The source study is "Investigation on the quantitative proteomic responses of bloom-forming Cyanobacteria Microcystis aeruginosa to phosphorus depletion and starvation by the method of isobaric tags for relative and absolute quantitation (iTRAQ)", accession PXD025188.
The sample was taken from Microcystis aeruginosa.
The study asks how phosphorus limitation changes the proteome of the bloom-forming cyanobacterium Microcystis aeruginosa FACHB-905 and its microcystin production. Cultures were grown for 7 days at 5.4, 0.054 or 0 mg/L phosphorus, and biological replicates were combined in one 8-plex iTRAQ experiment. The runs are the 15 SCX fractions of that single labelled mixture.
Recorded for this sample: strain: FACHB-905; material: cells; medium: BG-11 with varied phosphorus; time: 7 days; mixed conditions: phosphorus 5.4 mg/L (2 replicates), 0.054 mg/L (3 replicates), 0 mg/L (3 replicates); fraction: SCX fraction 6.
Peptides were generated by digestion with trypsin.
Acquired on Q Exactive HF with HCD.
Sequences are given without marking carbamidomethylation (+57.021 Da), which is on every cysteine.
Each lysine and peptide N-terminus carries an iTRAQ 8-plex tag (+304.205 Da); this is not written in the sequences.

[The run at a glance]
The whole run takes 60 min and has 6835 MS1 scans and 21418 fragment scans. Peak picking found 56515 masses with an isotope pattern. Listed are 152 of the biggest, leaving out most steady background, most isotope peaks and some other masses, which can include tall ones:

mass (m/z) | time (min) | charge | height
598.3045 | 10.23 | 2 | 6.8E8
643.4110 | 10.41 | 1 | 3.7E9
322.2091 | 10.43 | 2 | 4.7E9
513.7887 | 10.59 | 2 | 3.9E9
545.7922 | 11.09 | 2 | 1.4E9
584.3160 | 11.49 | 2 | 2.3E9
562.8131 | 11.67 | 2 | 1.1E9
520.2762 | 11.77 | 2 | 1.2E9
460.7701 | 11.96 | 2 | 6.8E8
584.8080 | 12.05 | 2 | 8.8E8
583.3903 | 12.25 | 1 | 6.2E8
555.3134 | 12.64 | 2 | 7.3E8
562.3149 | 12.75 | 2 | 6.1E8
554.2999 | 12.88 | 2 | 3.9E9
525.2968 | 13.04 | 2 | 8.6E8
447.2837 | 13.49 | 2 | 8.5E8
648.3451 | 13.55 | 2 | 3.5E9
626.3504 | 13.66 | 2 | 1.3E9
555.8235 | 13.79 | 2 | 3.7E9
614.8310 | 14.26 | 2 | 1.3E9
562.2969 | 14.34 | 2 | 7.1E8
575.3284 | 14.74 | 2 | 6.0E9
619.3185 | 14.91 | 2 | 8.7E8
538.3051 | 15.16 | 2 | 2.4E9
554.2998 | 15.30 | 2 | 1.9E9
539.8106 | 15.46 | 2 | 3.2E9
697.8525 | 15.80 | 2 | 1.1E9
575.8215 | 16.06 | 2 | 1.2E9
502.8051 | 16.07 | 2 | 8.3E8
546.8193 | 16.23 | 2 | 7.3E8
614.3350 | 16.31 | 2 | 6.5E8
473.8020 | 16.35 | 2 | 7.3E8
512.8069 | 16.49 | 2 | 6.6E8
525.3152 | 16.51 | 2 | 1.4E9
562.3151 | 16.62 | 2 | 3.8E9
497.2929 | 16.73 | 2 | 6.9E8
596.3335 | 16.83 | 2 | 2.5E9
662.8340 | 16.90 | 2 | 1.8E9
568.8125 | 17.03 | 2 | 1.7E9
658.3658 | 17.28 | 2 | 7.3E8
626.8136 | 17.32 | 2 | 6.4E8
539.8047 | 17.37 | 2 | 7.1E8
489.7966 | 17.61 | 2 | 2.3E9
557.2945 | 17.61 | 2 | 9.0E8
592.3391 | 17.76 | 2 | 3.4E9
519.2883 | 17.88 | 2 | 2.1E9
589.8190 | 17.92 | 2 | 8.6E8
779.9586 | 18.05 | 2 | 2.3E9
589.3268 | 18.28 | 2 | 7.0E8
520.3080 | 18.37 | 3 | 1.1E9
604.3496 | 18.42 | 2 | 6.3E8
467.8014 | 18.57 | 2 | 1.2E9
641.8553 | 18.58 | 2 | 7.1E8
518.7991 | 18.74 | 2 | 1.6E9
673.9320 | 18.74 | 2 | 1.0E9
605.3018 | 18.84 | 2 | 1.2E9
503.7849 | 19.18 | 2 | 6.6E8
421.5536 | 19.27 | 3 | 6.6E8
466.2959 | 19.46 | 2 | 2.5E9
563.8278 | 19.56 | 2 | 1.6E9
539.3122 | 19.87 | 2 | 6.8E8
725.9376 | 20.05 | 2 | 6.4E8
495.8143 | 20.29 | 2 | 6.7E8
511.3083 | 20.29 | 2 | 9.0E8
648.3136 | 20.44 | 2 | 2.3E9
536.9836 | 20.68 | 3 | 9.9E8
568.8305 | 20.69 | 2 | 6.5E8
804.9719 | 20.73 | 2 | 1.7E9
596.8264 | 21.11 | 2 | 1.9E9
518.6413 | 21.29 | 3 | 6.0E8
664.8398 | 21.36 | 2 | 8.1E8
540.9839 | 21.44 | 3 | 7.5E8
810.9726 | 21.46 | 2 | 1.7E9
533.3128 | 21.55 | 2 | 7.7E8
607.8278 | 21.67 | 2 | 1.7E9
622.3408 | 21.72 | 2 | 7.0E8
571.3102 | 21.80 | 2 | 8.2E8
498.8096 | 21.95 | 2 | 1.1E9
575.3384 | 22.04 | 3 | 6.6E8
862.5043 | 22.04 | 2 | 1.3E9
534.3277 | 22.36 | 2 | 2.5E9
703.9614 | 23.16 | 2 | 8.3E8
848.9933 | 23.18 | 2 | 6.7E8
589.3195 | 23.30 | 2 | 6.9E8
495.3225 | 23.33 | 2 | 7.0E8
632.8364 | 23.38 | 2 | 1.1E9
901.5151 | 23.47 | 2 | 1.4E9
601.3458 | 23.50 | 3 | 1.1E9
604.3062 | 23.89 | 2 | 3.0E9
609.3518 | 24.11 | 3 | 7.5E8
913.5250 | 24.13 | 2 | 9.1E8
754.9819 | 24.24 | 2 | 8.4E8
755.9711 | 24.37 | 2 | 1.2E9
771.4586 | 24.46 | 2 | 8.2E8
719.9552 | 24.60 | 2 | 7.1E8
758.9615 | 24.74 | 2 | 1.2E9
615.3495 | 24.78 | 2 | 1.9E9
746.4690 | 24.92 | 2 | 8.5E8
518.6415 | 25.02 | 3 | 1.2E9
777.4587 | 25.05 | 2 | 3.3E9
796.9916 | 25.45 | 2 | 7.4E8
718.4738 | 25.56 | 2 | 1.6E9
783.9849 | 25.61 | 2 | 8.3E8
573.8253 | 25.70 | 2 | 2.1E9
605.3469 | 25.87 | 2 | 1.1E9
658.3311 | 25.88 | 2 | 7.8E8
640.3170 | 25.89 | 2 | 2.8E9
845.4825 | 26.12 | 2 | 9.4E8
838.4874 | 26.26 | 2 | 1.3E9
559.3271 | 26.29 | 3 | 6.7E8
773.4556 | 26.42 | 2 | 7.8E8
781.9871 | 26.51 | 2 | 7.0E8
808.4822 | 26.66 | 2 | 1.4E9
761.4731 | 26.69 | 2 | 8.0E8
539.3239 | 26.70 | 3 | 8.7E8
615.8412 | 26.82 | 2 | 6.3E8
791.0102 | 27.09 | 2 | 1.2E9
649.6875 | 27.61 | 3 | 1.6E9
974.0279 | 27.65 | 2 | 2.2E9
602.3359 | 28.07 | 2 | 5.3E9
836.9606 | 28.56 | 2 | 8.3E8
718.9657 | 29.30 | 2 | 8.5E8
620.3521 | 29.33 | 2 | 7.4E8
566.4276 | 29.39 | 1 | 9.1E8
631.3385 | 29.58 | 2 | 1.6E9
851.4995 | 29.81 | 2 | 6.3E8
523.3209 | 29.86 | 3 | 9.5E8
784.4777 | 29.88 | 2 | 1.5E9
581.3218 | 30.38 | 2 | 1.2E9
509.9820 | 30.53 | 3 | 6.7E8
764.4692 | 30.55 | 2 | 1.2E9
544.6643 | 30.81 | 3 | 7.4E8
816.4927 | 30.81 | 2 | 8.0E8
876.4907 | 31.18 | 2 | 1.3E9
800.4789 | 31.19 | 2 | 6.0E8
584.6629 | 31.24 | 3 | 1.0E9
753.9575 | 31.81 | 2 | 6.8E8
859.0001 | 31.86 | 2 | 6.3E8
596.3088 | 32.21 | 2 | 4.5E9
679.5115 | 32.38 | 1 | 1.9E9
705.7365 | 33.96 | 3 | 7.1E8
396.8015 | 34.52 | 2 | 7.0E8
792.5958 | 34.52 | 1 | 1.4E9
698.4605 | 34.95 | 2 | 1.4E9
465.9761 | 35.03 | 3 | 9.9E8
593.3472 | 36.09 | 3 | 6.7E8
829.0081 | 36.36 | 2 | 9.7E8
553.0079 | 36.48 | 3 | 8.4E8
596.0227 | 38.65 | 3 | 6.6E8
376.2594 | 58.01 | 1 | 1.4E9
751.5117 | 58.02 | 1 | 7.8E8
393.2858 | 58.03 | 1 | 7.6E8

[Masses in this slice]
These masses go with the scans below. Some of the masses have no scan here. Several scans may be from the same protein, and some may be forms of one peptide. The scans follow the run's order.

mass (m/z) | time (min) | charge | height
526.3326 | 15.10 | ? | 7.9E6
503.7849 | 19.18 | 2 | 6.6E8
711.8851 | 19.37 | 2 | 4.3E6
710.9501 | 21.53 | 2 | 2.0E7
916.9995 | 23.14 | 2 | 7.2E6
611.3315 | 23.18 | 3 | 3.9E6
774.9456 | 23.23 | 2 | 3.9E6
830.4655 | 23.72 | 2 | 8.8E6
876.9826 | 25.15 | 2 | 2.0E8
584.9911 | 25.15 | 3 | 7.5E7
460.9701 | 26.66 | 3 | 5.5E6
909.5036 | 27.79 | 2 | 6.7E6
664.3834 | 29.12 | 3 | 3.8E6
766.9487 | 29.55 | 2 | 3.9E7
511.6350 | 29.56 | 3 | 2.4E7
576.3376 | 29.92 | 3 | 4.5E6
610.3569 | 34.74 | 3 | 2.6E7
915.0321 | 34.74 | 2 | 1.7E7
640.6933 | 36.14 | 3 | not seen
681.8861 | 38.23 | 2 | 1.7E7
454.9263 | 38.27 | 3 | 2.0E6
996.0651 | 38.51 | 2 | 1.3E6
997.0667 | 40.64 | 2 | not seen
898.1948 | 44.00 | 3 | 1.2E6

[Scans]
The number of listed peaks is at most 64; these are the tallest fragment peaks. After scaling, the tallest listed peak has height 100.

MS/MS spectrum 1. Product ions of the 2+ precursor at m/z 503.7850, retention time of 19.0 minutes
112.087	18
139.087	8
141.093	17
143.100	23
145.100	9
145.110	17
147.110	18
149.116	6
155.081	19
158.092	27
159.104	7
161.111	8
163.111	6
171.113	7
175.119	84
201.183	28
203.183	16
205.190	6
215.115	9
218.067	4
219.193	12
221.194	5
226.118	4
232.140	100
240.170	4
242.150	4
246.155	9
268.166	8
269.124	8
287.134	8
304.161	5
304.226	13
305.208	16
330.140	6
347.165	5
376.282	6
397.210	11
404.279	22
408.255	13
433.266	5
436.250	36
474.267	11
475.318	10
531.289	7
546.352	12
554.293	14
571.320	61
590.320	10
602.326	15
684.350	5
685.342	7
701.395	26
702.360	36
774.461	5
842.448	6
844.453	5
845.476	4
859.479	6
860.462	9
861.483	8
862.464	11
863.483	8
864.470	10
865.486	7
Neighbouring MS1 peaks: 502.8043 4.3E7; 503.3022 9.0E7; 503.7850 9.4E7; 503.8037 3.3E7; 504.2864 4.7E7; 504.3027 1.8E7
Fragment annotation: no ion series assigned
Putative peptide: not identified

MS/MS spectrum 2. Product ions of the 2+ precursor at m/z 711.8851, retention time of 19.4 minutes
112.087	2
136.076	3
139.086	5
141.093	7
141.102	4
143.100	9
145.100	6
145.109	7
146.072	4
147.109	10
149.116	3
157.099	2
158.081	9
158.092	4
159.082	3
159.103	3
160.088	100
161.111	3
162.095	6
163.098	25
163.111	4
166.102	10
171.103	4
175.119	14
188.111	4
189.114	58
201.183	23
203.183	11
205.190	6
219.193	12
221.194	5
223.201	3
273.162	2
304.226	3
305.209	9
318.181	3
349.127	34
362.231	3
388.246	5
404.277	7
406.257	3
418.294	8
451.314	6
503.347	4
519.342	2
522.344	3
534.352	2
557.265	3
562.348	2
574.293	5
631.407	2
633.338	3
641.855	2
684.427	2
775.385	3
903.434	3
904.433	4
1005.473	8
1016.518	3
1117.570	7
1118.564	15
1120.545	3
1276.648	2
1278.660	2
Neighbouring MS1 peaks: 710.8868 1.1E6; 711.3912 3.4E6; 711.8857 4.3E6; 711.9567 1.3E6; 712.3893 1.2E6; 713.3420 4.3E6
Fragment annotation: 112.087 R-NH3 immonium | 158.092 y1-NH3 | 175.119 y1 | 305.209 intact tag | 418.294 b1 | 519.342 b2 | 557.265 y5-NH3 | 574.293 y5 | 904.433 y8 | 1005.473 y9
Putative peptide: ITACVPSQSR, high

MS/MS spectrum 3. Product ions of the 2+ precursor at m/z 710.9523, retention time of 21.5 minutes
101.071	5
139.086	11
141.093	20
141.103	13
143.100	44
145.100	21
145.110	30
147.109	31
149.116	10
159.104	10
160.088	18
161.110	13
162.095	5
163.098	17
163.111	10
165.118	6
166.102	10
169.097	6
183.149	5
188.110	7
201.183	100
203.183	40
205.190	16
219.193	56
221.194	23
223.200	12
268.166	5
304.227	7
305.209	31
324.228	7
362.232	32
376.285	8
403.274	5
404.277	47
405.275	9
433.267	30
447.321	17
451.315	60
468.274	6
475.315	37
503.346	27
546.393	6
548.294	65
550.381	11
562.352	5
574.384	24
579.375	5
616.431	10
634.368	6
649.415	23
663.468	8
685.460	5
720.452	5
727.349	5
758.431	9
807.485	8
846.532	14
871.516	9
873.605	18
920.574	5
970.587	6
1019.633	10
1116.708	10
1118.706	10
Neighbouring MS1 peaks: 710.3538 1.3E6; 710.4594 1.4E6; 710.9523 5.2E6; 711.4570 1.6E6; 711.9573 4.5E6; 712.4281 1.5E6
Fragment annotation: 101.071 Q immonium | 305.209 intact tag | 405.275 a1 | 433.267 b1 | 451.315 y1 | 548.294 b2 | 550.381 y2 | 663.468 y3 | 758.431 b4 | 871.516 b5 | 873.605 y5 | 970.587 b6
Putative peptide: QDPILVK, high

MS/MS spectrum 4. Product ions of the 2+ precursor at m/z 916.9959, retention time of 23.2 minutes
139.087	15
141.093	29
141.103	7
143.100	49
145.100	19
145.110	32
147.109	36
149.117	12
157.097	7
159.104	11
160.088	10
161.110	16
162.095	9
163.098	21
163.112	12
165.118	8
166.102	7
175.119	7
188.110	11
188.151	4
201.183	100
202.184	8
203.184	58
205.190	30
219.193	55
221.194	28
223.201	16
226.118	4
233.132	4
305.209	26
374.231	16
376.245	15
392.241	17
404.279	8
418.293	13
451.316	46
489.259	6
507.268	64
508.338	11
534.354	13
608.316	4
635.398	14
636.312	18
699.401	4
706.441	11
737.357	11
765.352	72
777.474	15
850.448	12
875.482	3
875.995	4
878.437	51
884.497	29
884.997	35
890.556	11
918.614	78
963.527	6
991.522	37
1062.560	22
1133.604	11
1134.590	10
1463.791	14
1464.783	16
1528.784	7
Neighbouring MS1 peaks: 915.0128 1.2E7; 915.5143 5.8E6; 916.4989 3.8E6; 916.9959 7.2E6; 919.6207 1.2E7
Fragment annotation: 305.209 intact tag | 392.241 b1 | 451.316 y1 | 489.259 b2-H2O | 507.268 b2 | 534.354 y2-CH4SO | 608.316 a3 | 635.398 y3-CH4SO | 636.312 b3 | 699.401 y3 | 706.441 y4-CH4SO | 737.357 a4 | 765.352 b4 | 777.474 y5-CH4SO | 850.448 a5 | 878.437 b5 | 884.497 precursor-CH4SO(2+) | 884.997 precursor-CH4SO(2+) isotope | 890.556 y6-CH4SO | 963.527 a6 | 991.522 b6 | 1062.560 b7 | 1133.604 b8
Putative peptide: SDEEIIAATM(+15.99)K isolated at M+1, very high

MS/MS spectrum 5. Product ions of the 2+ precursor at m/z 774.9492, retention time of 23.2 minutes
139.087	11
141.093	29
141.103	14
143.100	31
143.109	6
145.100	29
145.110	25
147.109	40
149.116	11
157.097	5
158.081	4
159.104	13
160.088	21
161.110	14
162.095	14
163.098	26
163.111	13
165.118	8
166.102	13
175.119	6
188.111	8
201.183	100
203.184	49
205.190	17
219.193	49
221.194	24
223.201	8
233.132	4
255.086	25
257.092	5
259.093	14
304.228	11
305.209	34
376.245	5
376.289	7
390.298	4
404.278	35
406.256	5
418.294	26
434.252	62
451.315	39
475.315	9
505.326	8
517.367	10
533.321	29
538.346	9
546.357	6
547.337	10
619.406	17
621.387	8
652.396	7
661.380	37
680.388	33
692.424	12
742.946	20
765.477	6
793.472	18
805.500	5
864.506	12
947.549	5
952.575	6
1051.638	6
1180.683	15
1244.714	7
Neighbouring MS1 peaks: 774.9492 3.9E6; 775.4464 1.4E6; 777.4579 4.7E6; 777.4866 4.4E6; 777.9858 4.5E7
Fragment annotation: 305.209 intact tag | 406.256 a1 | 434.252 b1 | 451.315 y1 | 505.326 a2 | 533.321 b2 | 538.346 y2 | 621.387 y3-CH4SO | 652.396 a3 | 680.388 b3 | 692.424 y4-CH4SO | 742.946 precursor-CH4SO(2+) | 765.477 a4 | 793.472 b4 | 805.500 y5-CH4SO | 864.506 b5 | 947.549 b6-CH4SO | 952.575 y6-CH4SO | 1051.638 y7-CH4SO
Putative peptide: EVFIAM(+15.99)SK, very high

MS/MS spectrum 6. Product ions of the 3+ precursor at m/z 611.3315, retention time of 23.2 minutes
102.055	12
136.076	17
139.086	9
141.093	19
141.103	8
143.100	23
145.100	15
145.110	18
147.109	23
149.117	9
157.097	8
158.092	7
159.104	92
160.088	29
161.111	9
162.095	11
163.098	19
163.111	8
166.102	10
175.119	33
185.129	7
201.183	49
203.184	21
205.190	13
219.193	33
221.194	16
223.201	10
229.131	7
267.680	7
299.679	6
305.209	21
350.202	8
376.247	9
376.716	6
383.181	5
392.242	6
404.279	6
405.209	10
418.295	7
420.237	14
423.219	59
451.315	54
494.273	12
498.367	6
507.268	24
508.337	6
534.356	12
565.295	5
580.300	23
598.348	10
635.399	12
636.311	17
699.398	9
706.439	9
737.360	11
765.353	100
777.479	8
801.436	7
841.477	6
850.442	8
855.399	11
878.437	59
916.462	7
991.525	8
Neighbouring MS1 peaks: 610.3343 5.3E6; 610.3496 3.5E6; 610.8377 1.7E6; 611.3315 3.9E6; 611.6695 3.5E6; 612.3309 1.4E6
Fragment annotation: 102.055 E immonium | 267.680 y2-CH4SO(2+) | 299.679 y2(2+) | 305.209 intact tag | 350.202 y3(2+) | 376.716 y4-H2O(2+) | 392.242 b1 | 451.315 y1 | 507.268 b2 | 534.356 y2-CH4SO | 598.348 y2 | 635.399 y3-CH4SO | 636.311 b3 | 699.398 y3 | 706.439 y4-CH4SO | 737.360 a4 | 765.353 b4 | 777.479 y5-CH4SO | 841.477 y5 | 850.442 a5 | 878.437 b5 | 991.525 b6
Putative peptide: SDEEIIAATM(+15.99)K, very high

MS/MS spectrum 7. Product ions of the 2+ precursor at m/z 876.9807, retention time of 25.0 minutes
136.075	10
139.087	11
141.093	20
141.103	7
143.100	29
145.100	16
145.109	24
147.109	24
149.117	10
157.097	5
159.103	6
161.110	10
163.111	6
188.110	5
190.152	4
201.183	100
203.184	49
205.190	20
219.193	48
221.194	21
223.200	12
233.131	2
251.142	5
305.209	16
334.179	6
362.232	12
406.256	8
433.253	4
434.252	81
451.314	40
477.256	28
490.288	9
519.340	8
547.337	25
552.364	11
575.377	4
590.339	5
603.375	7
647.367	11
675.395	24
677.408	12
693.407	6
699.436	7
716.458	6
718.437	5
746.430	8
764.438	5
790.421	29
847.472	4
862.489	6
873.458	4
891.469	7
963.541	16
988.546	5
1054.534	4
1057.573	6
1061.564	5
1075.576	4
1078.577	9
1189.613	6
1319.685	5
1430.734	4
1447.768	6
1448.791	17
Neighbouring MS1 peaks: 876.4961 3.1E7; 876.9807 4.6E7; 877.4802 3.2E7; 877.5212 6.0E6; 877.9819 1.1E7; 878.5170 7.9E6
Fragment annotation: 136.075 Y immonium | 305.209 intact tag | 406.256 a1 | 434.252 b1 | 451.314 y1 | 519.340 a2 | 547.337 b2 | 552.364 y2 | 675.395 b3 | 699.436 y3 | 790.421 b4 | 862.489 y4 | 873.458 b5-H2O | 891.469 b5 | 963.541 y5 | 1054.534 b6 | 1078.577 y6
Putative peptide: ELQN(+0.98)TYFTK, very high

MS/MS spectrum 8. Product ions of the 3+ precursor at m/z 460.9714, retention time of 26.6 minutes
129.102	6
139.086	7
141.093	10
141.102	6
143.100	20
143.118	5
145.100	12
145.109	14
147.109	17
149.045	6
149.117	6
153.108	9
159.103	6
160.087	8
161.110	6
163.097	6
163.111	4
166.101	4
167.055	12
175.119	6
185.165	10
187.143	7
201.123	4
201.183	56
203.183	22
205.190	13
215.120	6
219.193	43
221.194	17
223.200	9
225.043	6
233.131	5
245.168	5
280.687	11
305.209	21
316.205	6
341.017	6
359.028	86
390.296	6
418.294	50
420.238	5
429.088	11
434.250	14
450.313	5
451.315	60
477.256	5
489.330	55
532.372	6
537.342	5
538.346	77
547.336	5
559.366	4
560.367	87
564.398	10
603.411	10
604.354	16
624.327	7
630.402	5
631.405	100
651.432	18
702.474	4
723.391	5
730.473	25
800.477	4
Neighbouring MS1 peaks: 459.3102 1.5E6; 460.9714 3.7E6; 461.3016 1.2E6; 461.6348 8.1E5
Fragment annotation: 201.123 internal IS | 305.209 intact tag | 390.296 a1 | 418.294 b1 | 451.315 y1 | 489.330 b2 | 532.372 a3 | 538.346 y2 | 560.367 b3 | 603.411 a4 | 631.405 b4 | 651.432 y3 | 702.474 a5 | 730.473 b5
Putative peptide: LAAAVISK, very high

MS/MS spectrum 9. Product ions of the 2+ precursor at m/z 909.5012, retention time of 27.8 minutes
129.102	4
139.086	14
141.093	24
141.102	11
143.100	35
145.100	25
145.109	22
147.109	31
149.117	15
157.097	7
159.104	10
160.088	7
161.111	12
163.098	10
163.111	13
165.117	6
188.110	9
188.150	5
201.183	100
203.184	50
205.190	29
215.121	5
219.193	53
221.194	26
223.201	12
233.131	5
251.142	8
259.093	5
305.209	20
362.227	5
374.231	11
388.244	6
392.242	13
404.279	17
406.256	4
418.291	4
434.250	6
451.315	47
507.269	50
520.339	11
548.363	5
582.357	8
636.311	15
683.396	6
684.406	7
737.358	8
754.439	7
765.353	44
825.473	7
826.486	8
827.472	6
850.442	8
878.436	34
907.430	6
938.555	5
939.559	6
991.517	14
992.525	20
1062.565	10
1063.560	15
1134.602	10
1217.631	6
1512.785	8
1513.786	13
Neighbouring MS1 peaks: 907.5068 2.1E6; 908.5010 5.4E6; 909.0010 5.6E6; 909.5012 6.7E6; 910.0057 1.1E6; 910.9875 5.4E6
Fragment annotation: 305.209 intact tag | 392.242 b1 | 451.315 y1 | 507.269 b2 | 582.357 y2 | 636.311 b3 | 683.396 y3 | 737.358 a4 | 754.439 y4 | 765.353 b4 | 825.473 y5 | 850.442 a5 | 878.436 b5 | 938.555 y6 | 939.559 y6 isotope | 991.517 b6 | 992.525 b6 isotope | 1062.565 b7 | 1063.560 b7 isotope
Putative peptide: SDEEIIAATMK isolated at M+2, very high

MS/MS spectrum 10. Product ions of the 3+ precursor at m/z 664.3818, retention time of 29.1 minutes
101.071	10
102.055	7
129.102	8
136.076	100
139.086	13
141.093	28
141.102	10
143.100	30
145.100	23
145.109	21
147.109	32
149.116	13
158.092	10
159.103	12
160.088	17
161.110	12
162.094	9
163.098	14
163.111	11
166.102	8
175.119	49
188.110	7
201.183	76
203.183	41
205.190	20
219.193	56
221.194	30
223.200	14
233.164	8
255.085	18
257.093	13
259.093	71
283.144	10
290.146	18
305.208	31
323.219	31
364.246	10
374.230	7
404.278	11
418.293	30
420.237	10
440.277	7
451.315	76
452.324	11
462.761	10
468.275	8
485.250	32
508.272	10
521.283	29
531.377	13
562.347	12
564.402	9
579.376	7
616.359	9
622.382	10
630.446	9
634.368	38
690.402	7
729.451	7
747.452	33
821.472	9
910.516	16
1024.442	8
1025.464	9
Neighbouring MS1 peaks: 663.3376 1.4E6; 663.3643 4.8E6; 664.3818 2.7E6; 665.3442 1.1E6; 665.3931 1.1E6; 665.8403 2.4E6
Fragment annotation: 101.071 Q immonium | 102.055 E immonium | 136.076 Y immonium | 305.208 intact tag | 364.246 a1 | 451.315 y1 | 521.283 b2 | 562.347 y2-NH3 | 579.376 y2 | 616.359 b3-H2O | 634.368 b3 | 690.402 y3-NH3 | 747.452 b4 | 821.472 y4 | 910.516 b5
Putative peptide: SEIIYFLNQQK, very high

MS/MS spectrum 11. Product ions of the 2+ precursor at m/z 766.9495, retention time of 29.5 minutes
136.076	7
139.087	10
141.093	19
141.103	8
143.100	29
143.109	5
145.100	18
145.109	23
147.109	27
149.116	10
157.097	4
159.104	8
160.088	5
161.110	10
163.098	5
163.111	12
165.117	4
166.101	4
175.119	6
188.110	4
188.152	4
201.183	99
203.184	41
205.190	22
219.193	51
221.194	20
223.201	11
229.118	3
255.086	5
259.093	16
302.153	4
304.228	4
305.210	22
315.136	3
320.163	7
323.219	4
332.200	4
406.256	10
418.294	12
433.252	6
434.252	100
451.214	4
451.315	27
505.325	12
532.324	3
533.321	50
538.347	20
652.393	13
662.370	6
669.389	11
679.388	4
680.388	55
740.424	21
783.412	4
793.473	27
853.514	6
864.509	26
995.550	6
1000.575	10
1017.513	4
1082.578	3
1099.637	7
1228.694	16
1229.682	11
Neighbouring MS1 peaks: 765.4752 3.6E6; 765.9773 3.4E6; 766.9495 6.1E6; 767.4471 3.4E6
Relative to scan 5, the neutral mass is about 16.00 Da lighter. The peaks in common include scan 5's b1, b2, b3, b4, b5, y1 and y2.
Fragment annotation: 305.210 intact tag | 406.256 a1 | 434.252 b1 | 451.315 y1 | 505.325 a2 | 533.321 b2 | 538.347 y2 | 652.393 a3 | 669.389 y3 | 680.388 b3 | 740.424 y4 | 793.473 b4 | 853.514 y5 | 864.509 b5 | 995.550 b6 | 1000.575 y6 | 1082.578 b7 | 1099.637 y7
Putative peptide: EVFIAMSK, very high

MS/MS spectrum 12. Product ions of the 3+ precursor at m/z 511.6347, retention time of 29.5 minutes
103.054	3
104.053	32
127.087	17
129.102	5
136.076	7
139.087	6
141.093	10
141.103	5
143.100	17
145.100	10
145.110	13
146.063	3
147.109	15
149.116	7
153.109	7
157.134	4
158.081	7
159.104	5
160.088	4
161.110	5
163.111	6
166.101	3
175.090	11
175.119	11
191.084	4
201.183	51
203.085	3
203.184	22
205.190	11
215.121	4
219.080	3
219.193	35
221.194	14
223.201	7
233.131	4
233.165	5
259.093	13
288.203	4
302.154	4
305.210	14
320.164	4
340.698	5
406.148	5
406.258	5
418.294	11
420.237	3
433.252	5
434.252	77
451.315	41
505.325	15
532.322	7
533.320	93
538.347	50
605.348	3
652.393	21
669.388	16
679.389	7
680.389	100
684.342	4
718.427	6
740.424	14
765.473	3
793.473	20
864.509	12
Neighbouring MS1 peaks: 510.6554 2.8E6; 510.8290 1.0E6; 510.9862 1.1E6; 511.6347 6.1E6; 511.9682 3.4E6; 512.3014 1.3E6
The same neutral mass as scan 11, at another charge and at about the same time. Recurring here: scan 11's b2, b3, b4, b5, y1, y2, y3 and y4.
Fragment annotation: 104.053 M immonium | 175.090 internal AM-CO | 191.084 internal MS-CO | 203.085 internal AM | 219.080 internal MS | 305.210 intact tag | 406.258 a1 | 434.252 b1 | 451.315 y1 | 505.325 a2 | 533.320 b2 | 538.347 y2 | 652.393 a3 | 669.388 y3 | 680.389 b3 | 740.424 y4 | 765.473 a4 | 793.473 b4 | 864.509 b5
Putative peptide: EVFIAMSK, very high

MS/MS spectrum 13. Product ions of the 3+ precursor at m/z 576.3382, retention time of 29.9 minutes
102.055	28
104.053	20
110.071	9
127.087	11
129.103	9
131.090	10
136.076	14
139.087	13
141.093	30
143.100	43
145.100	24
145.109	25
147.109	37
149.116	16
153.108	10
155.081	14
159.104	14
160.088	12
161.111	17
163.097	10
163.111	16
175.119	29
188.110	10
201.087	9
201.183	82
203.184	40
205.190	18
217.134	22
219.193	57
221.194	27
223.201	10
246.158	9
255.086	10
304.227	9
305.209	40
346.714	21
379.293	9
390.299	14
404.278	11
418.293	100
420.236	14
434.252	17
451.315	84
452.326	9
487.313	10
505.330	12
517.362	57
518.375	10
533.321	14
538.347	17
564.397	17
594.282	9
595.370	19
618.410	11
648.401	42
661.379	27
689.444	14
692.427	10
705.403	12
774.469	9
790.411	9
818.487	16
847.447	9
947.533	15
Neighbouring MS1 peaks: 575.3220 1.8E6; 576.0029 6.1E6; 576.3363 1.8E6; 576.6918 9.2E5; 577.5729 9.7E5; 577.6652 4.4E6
Fragment annotation: 104.053 M immonium | 305.209 intact tag | 346.714 y4(2+) | 390.299 a1 | 418.293 b1 | 451.315 y1 | 517.362 b2 | 538.347 y2 | 595.370 y3 | 648.401 b3 | 692.427 y4 | 847.447 y6-NH3
Putative peptide: IVMLTN(+0.98)GPGSK isolated at M+1, high

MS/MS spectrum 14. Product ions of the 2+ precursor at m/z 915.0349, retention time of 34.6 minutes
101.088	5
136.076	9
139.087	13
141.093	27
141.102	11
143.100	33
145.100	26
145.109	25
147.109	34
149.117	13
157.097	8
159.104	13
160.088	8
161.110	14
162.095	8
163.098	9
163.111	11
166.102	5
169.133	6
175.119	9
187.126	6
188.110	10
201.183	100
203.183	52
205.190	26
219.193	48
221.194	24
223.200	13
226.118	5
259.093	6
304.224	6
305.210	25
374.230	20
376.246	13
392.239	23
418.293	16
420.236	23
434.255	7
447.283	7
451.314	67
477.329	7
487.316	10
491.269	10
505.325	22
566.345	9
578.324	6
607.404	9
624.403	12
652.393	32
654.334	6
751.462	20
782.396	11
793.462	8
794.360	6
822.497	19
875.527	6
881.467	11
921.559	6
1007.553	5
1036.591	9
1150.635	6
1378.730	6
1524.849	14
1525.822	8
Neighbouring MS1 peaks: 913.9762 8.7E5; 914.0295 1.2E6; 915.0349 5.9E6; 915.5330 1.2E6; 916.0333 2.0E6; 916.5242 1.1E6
Fragment annotation: 305.210 intact tag | 392.239 b1 | 451.314 y1 | 477.329 a2 | 487.316 b2-H2O | 505.325 b2 | 566.345 y2 | 624.403 a3 | 652.393 b3 | 751.462 b4 | 793.462 y4 | 822.497 b5 | 921.559 b6 | 1007.553 y6 | 1036.591 b7 | 1150.635 b8 | 1378.730 b10
Putative peptide: SLFVAVDNIDK, very high

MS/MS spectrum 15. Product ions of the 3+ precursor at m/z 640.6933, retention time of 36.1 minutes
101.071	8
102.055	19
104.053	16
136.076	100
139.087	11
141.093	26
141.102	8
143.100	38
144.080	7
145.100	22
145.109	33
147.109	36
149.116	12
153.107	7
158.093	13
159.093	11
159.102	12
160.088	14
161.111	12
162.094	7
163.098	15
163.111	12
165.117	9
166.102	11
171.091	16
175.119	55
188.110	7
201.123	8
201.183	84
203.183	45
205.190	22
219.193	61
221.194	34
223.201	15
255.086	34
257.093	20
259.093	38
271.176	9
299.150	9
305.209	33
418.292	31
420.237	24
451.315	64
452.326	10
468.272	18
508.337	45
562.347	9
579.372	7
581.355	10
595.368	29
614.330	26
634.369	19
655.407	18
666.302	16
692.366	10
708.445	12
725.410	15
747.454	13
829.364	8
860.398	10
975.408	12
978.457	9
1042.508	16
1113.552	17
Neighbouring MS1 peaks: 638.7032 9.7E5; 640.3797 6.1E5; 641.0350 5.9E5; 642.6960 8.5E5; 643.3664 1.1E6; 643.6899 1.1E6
Fragment annotation: 102.055 E immonium | 104.053 M immonium | 136.076 Y immonium | 305.209 intact tag | 451.315 y1 | 468.272 b1 | 508.337 y2 | 581.355 b2 | 595.368 y3 | 708.445 y4 | 725.410 b4 | 1042.508 b7 | 1113.552 b8
Putative peptide: YLGSMEGAVLSGK, very high

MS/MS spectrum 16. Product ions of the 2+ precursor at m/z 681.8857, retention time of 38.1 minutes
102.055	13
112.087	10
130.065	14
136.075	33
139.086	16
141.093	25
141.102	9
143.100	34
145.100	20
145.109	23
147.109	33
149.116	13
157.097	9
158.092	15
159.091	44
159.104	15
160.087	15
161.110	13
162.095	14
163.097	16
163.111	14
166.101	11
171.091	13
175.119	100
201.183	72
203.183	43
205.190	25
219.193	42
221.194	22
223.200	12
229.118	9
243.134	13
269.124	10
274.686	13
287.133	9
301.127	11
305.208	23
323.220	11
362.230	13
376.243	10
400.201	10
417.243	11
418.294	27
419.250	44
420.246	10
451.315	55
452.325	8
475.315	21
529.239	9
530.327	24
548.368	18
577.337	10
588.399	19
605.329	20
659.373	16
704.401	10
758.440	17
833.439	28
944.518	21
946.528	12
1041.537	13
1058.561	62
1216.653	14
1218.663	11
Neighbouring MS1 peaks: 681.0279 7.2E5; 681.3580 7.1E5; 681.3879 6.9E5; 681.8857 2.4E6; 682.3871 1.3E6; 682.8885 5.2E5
Fragment annotation: 102.055 E immonium | 112.087 R-NH3 immonium | 158.092 y1-NH3 | 159.091 W immonium | 175.119 y1 | 287.133 y2-NH3 | 417.243 y3 | 419.250 b1 | 530.327 y4 | 577.337 a2 | 605.329 b2 | 659.373 y5 | 704.401 b3 | 758.440 y6 | 833.439 b4 | 944.518 y7 | 946.528 b5
Putative peptide: NWVEILER, very high

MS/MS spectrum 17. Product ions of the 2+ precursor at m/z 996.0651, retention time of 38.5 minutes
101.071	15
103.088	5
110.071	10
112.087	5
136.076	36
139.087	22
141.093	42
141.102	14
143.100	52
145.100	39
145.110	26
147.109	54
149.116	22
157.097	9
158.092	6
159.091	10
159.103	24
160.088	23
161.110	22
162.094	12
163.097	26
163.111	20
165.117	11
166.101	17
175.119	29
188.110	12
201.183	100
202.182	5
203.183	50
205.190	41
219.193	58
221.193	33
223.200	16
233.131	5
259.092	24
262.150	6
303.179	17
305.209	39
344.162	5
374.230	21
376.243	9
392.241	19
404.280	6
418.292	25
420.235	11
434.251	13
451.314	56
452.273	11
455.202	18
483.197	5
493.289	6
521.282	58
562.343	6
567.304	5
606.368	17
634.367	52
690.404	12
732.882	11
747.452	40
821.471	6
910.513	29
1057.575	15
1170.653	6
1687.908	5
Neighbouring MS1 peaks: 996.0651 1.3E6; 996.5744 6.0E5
The same neutral mass as scan 10, in a different charge state, but 9 min later. The peaks in common include scan 10's b2, b3, b4, b5, y1 and y4.
Fragment annotation: 101.071 Q immonium | 136.076 Y immonium | 305.209 intact tag | 392.241 b1 | 451.314 y1 | 493.289 a2 | 521.282 b2 | 562.343 y2-NH3 | 606.368 a3 | 634.367 b3 | 690.404 y3-NH3 | 747.452 b4 | 821.471 y4 | 910.513 b5 | 1057.575 b6 | 1170.653 b7
Putative peptide: SEIIYFLNQQK, high

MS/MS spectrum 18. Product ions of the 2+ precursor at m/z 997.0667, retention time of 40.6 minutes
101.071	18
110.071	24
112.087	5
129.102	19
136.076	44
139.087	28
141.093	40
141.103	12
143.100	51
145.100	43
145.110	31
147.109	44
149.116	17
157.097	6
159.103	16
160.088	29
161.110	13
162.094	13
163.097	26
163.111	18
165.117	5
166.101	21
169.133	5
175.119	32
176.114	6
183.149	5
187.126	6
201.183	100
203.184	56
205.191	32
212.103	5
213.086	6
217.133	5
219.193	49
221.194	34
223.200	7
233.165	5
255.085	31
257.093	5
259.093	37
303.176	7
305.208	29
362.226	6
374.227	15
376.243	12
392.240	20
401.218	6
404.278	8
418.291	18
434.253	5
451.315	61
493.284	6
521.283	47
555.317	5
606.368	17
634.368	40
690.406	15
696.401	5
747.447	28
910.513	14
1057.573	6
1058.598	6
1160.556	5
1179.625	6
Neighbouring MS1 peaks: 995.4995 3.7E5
Fragment annotation: 101.071 Q immonium | 136.076 Y immonium | 305.208 intact tag | 392.240 b1 | 451.315 y1 | 493.284 a2 | 521.283 b2 | 606.368 a3 | 634.368 b3 | 690.406 y3-NH3 | 747.447 b4 | 910.513 b5 | 1057.573 b6
Putative peptide: SEIIYFLN(+0.98)QQK isolated at M+1, low; SEIIYFLNQQK isolated at M+2, very low; SEIIYFLNQ(+0.98)QK isolated at M+1, very low; SEIIYFLNQQ(+0.98)K isolated at M+1, very low
A deamidated peptide is hard to tell from a heavier isotope of the unmodified one.

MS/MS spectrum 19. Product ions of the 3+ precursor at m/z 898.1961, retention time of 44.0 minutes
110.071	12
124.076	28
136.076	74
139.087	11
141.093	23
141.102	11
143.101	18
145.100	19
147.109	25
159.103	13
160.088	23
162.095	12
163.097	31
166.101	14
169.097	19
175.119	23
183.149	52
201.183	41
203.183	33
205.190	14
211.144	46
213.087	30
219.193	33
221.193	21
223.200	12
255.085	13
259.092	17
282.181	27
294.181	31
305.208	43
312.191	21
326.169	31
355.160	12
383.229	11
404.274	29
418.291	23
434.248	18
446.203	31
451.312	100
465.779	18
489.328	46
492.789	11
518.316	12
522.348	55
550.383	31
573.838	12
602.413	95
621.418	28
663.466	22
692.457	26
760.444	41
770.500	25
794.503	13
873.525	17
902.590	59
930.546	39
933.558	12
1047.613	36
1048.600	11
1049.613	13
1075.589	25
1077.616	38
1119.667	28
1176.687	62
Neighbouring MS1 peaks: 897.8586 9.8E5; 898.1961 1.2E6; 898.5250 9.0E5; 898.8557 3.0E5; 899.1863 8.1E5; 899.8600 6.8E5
Fragment annotation: 282.181 internal APL | 294.181 internal PLT-H2O | 305.208 intact tag | 312.191 internal PLT | 404.274 b1 | 446.203 internal LTAC | 451.312 y1 | 518.316 b2 | 522.348 y2 | 621.418 y3 | 692.457 y4 | 760.444 b4 | 873.525 b5 | 902.590 y6 | 930.546 b6 | 1049.613 a7 | 1077.616 b7 | 1176.687 b8
Putative peptide: VNLEIGFVPLTACAPLAVAK isolated at M+1, very high

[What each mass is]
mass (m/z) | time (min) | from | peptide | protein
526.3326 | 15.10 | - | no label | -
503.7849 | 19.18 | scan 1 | no label | -
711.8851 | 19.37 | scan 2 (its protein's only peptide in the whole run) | ITACVPSQSR | apcC (rests on one peptide)
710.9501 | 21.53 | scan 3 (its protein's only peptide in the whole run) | QDPILVK | Methyl-accepting chemotaxis protein (B0JQI6) (rests on one peptide)
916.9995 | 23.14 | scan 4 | SDEEIIAATM(+15.99)K isolated at M+1 | pds
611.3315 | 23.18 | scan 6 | SDEEIIAATM(+15.99)K | pds
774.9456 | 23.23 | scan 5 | EVFIAM(+15.99)SK | pds
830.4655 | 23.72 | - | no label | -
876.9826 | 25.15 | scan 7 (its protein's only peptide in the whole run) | ELQN(+0.98)TYFTK | apcC (rests on one peptide)
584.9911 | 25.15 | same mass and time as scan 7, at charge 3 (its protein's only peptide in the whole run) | ELQN(+0.98)TYFTK | apcC (rests on one peptide)
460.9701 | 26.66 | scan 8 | LAAAVISK | pds
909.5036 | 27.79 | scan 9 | SDEEIIAATMK isolated at M+2 | pds
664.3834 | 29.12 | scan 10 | SEIIYFLNQQK | Bicarbonate transport system ATP-binding protein (B0JXJ6)
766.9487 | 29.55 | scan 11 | EVFIAMSK | pds
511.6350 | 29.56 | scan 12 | EVFIAMSK | pds
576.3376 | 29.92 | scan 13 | IVMLTN(+0.98)GPGSK isolated at M+1 | Bicarbonate transport system ATP-binding protein (B0JXJ6)
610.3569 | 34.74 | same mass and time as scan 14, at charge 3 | SLFVAVDNIDK | Bicarbonate transport system ATP-binding protein (B0JXJ6)
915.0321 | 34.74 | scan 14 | SLFVAVDNIDK | Bicarbonate transport system ATP-binding protein (B0JXJ6)
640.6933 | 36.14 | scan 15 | YLGSMEGAVLSGK | pds
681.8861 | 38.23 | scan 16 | NWVEILER | Bicarbonate transport system ATP-binding protein (B0JXJ6)
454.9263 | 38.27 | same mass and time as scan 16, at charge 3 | NWVEILER | Bicarbonate transport system ATP-binding protein (B0JXJ6)
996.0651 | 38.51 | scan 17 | SEIIYFLNQQK | Bicarbonate transport system ATP-binding protein (B0JXJ6)
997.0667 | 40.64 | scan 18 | SEIIYFLN(+0.98)QQK isolated at M+1 (uncertain) | Bicarbonate transport system ATP-binding protein (B0JXJ6)
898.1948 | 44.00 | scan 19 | VNLEIGFVPLTACAPLAVAK isolated at M+1 | Bicarbonate transport system ATP-binding protein (B0JXJ6)

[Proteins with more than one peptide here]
- Scans 2 and 7: 2 peptides of Phycobilisome 7.8 kDa linker polypeptide, allophycocyanin-associated, core (apcC, B0JRU6). These scans cover residues 6-15 and 21-29 of its 67 residues.
- Scans 4, 5, 6, 8, 9, 11, 12 and 15: 4 peptides of Phytoene dehydrogenase (pds, B0JT71). These scans cover residues 167-174, 363-373 and 435-455 of its 476 residues.
- Scans 10, 13, 14, 16, 17, 18 and 19: 5 peptides of Bicarbonate transport system ATP-binding protein (MAE_20010, B0JXJ6). These scans cover residues 2-12, 209-219, 248-258, 279-298 and 593-600 of its 672 residues.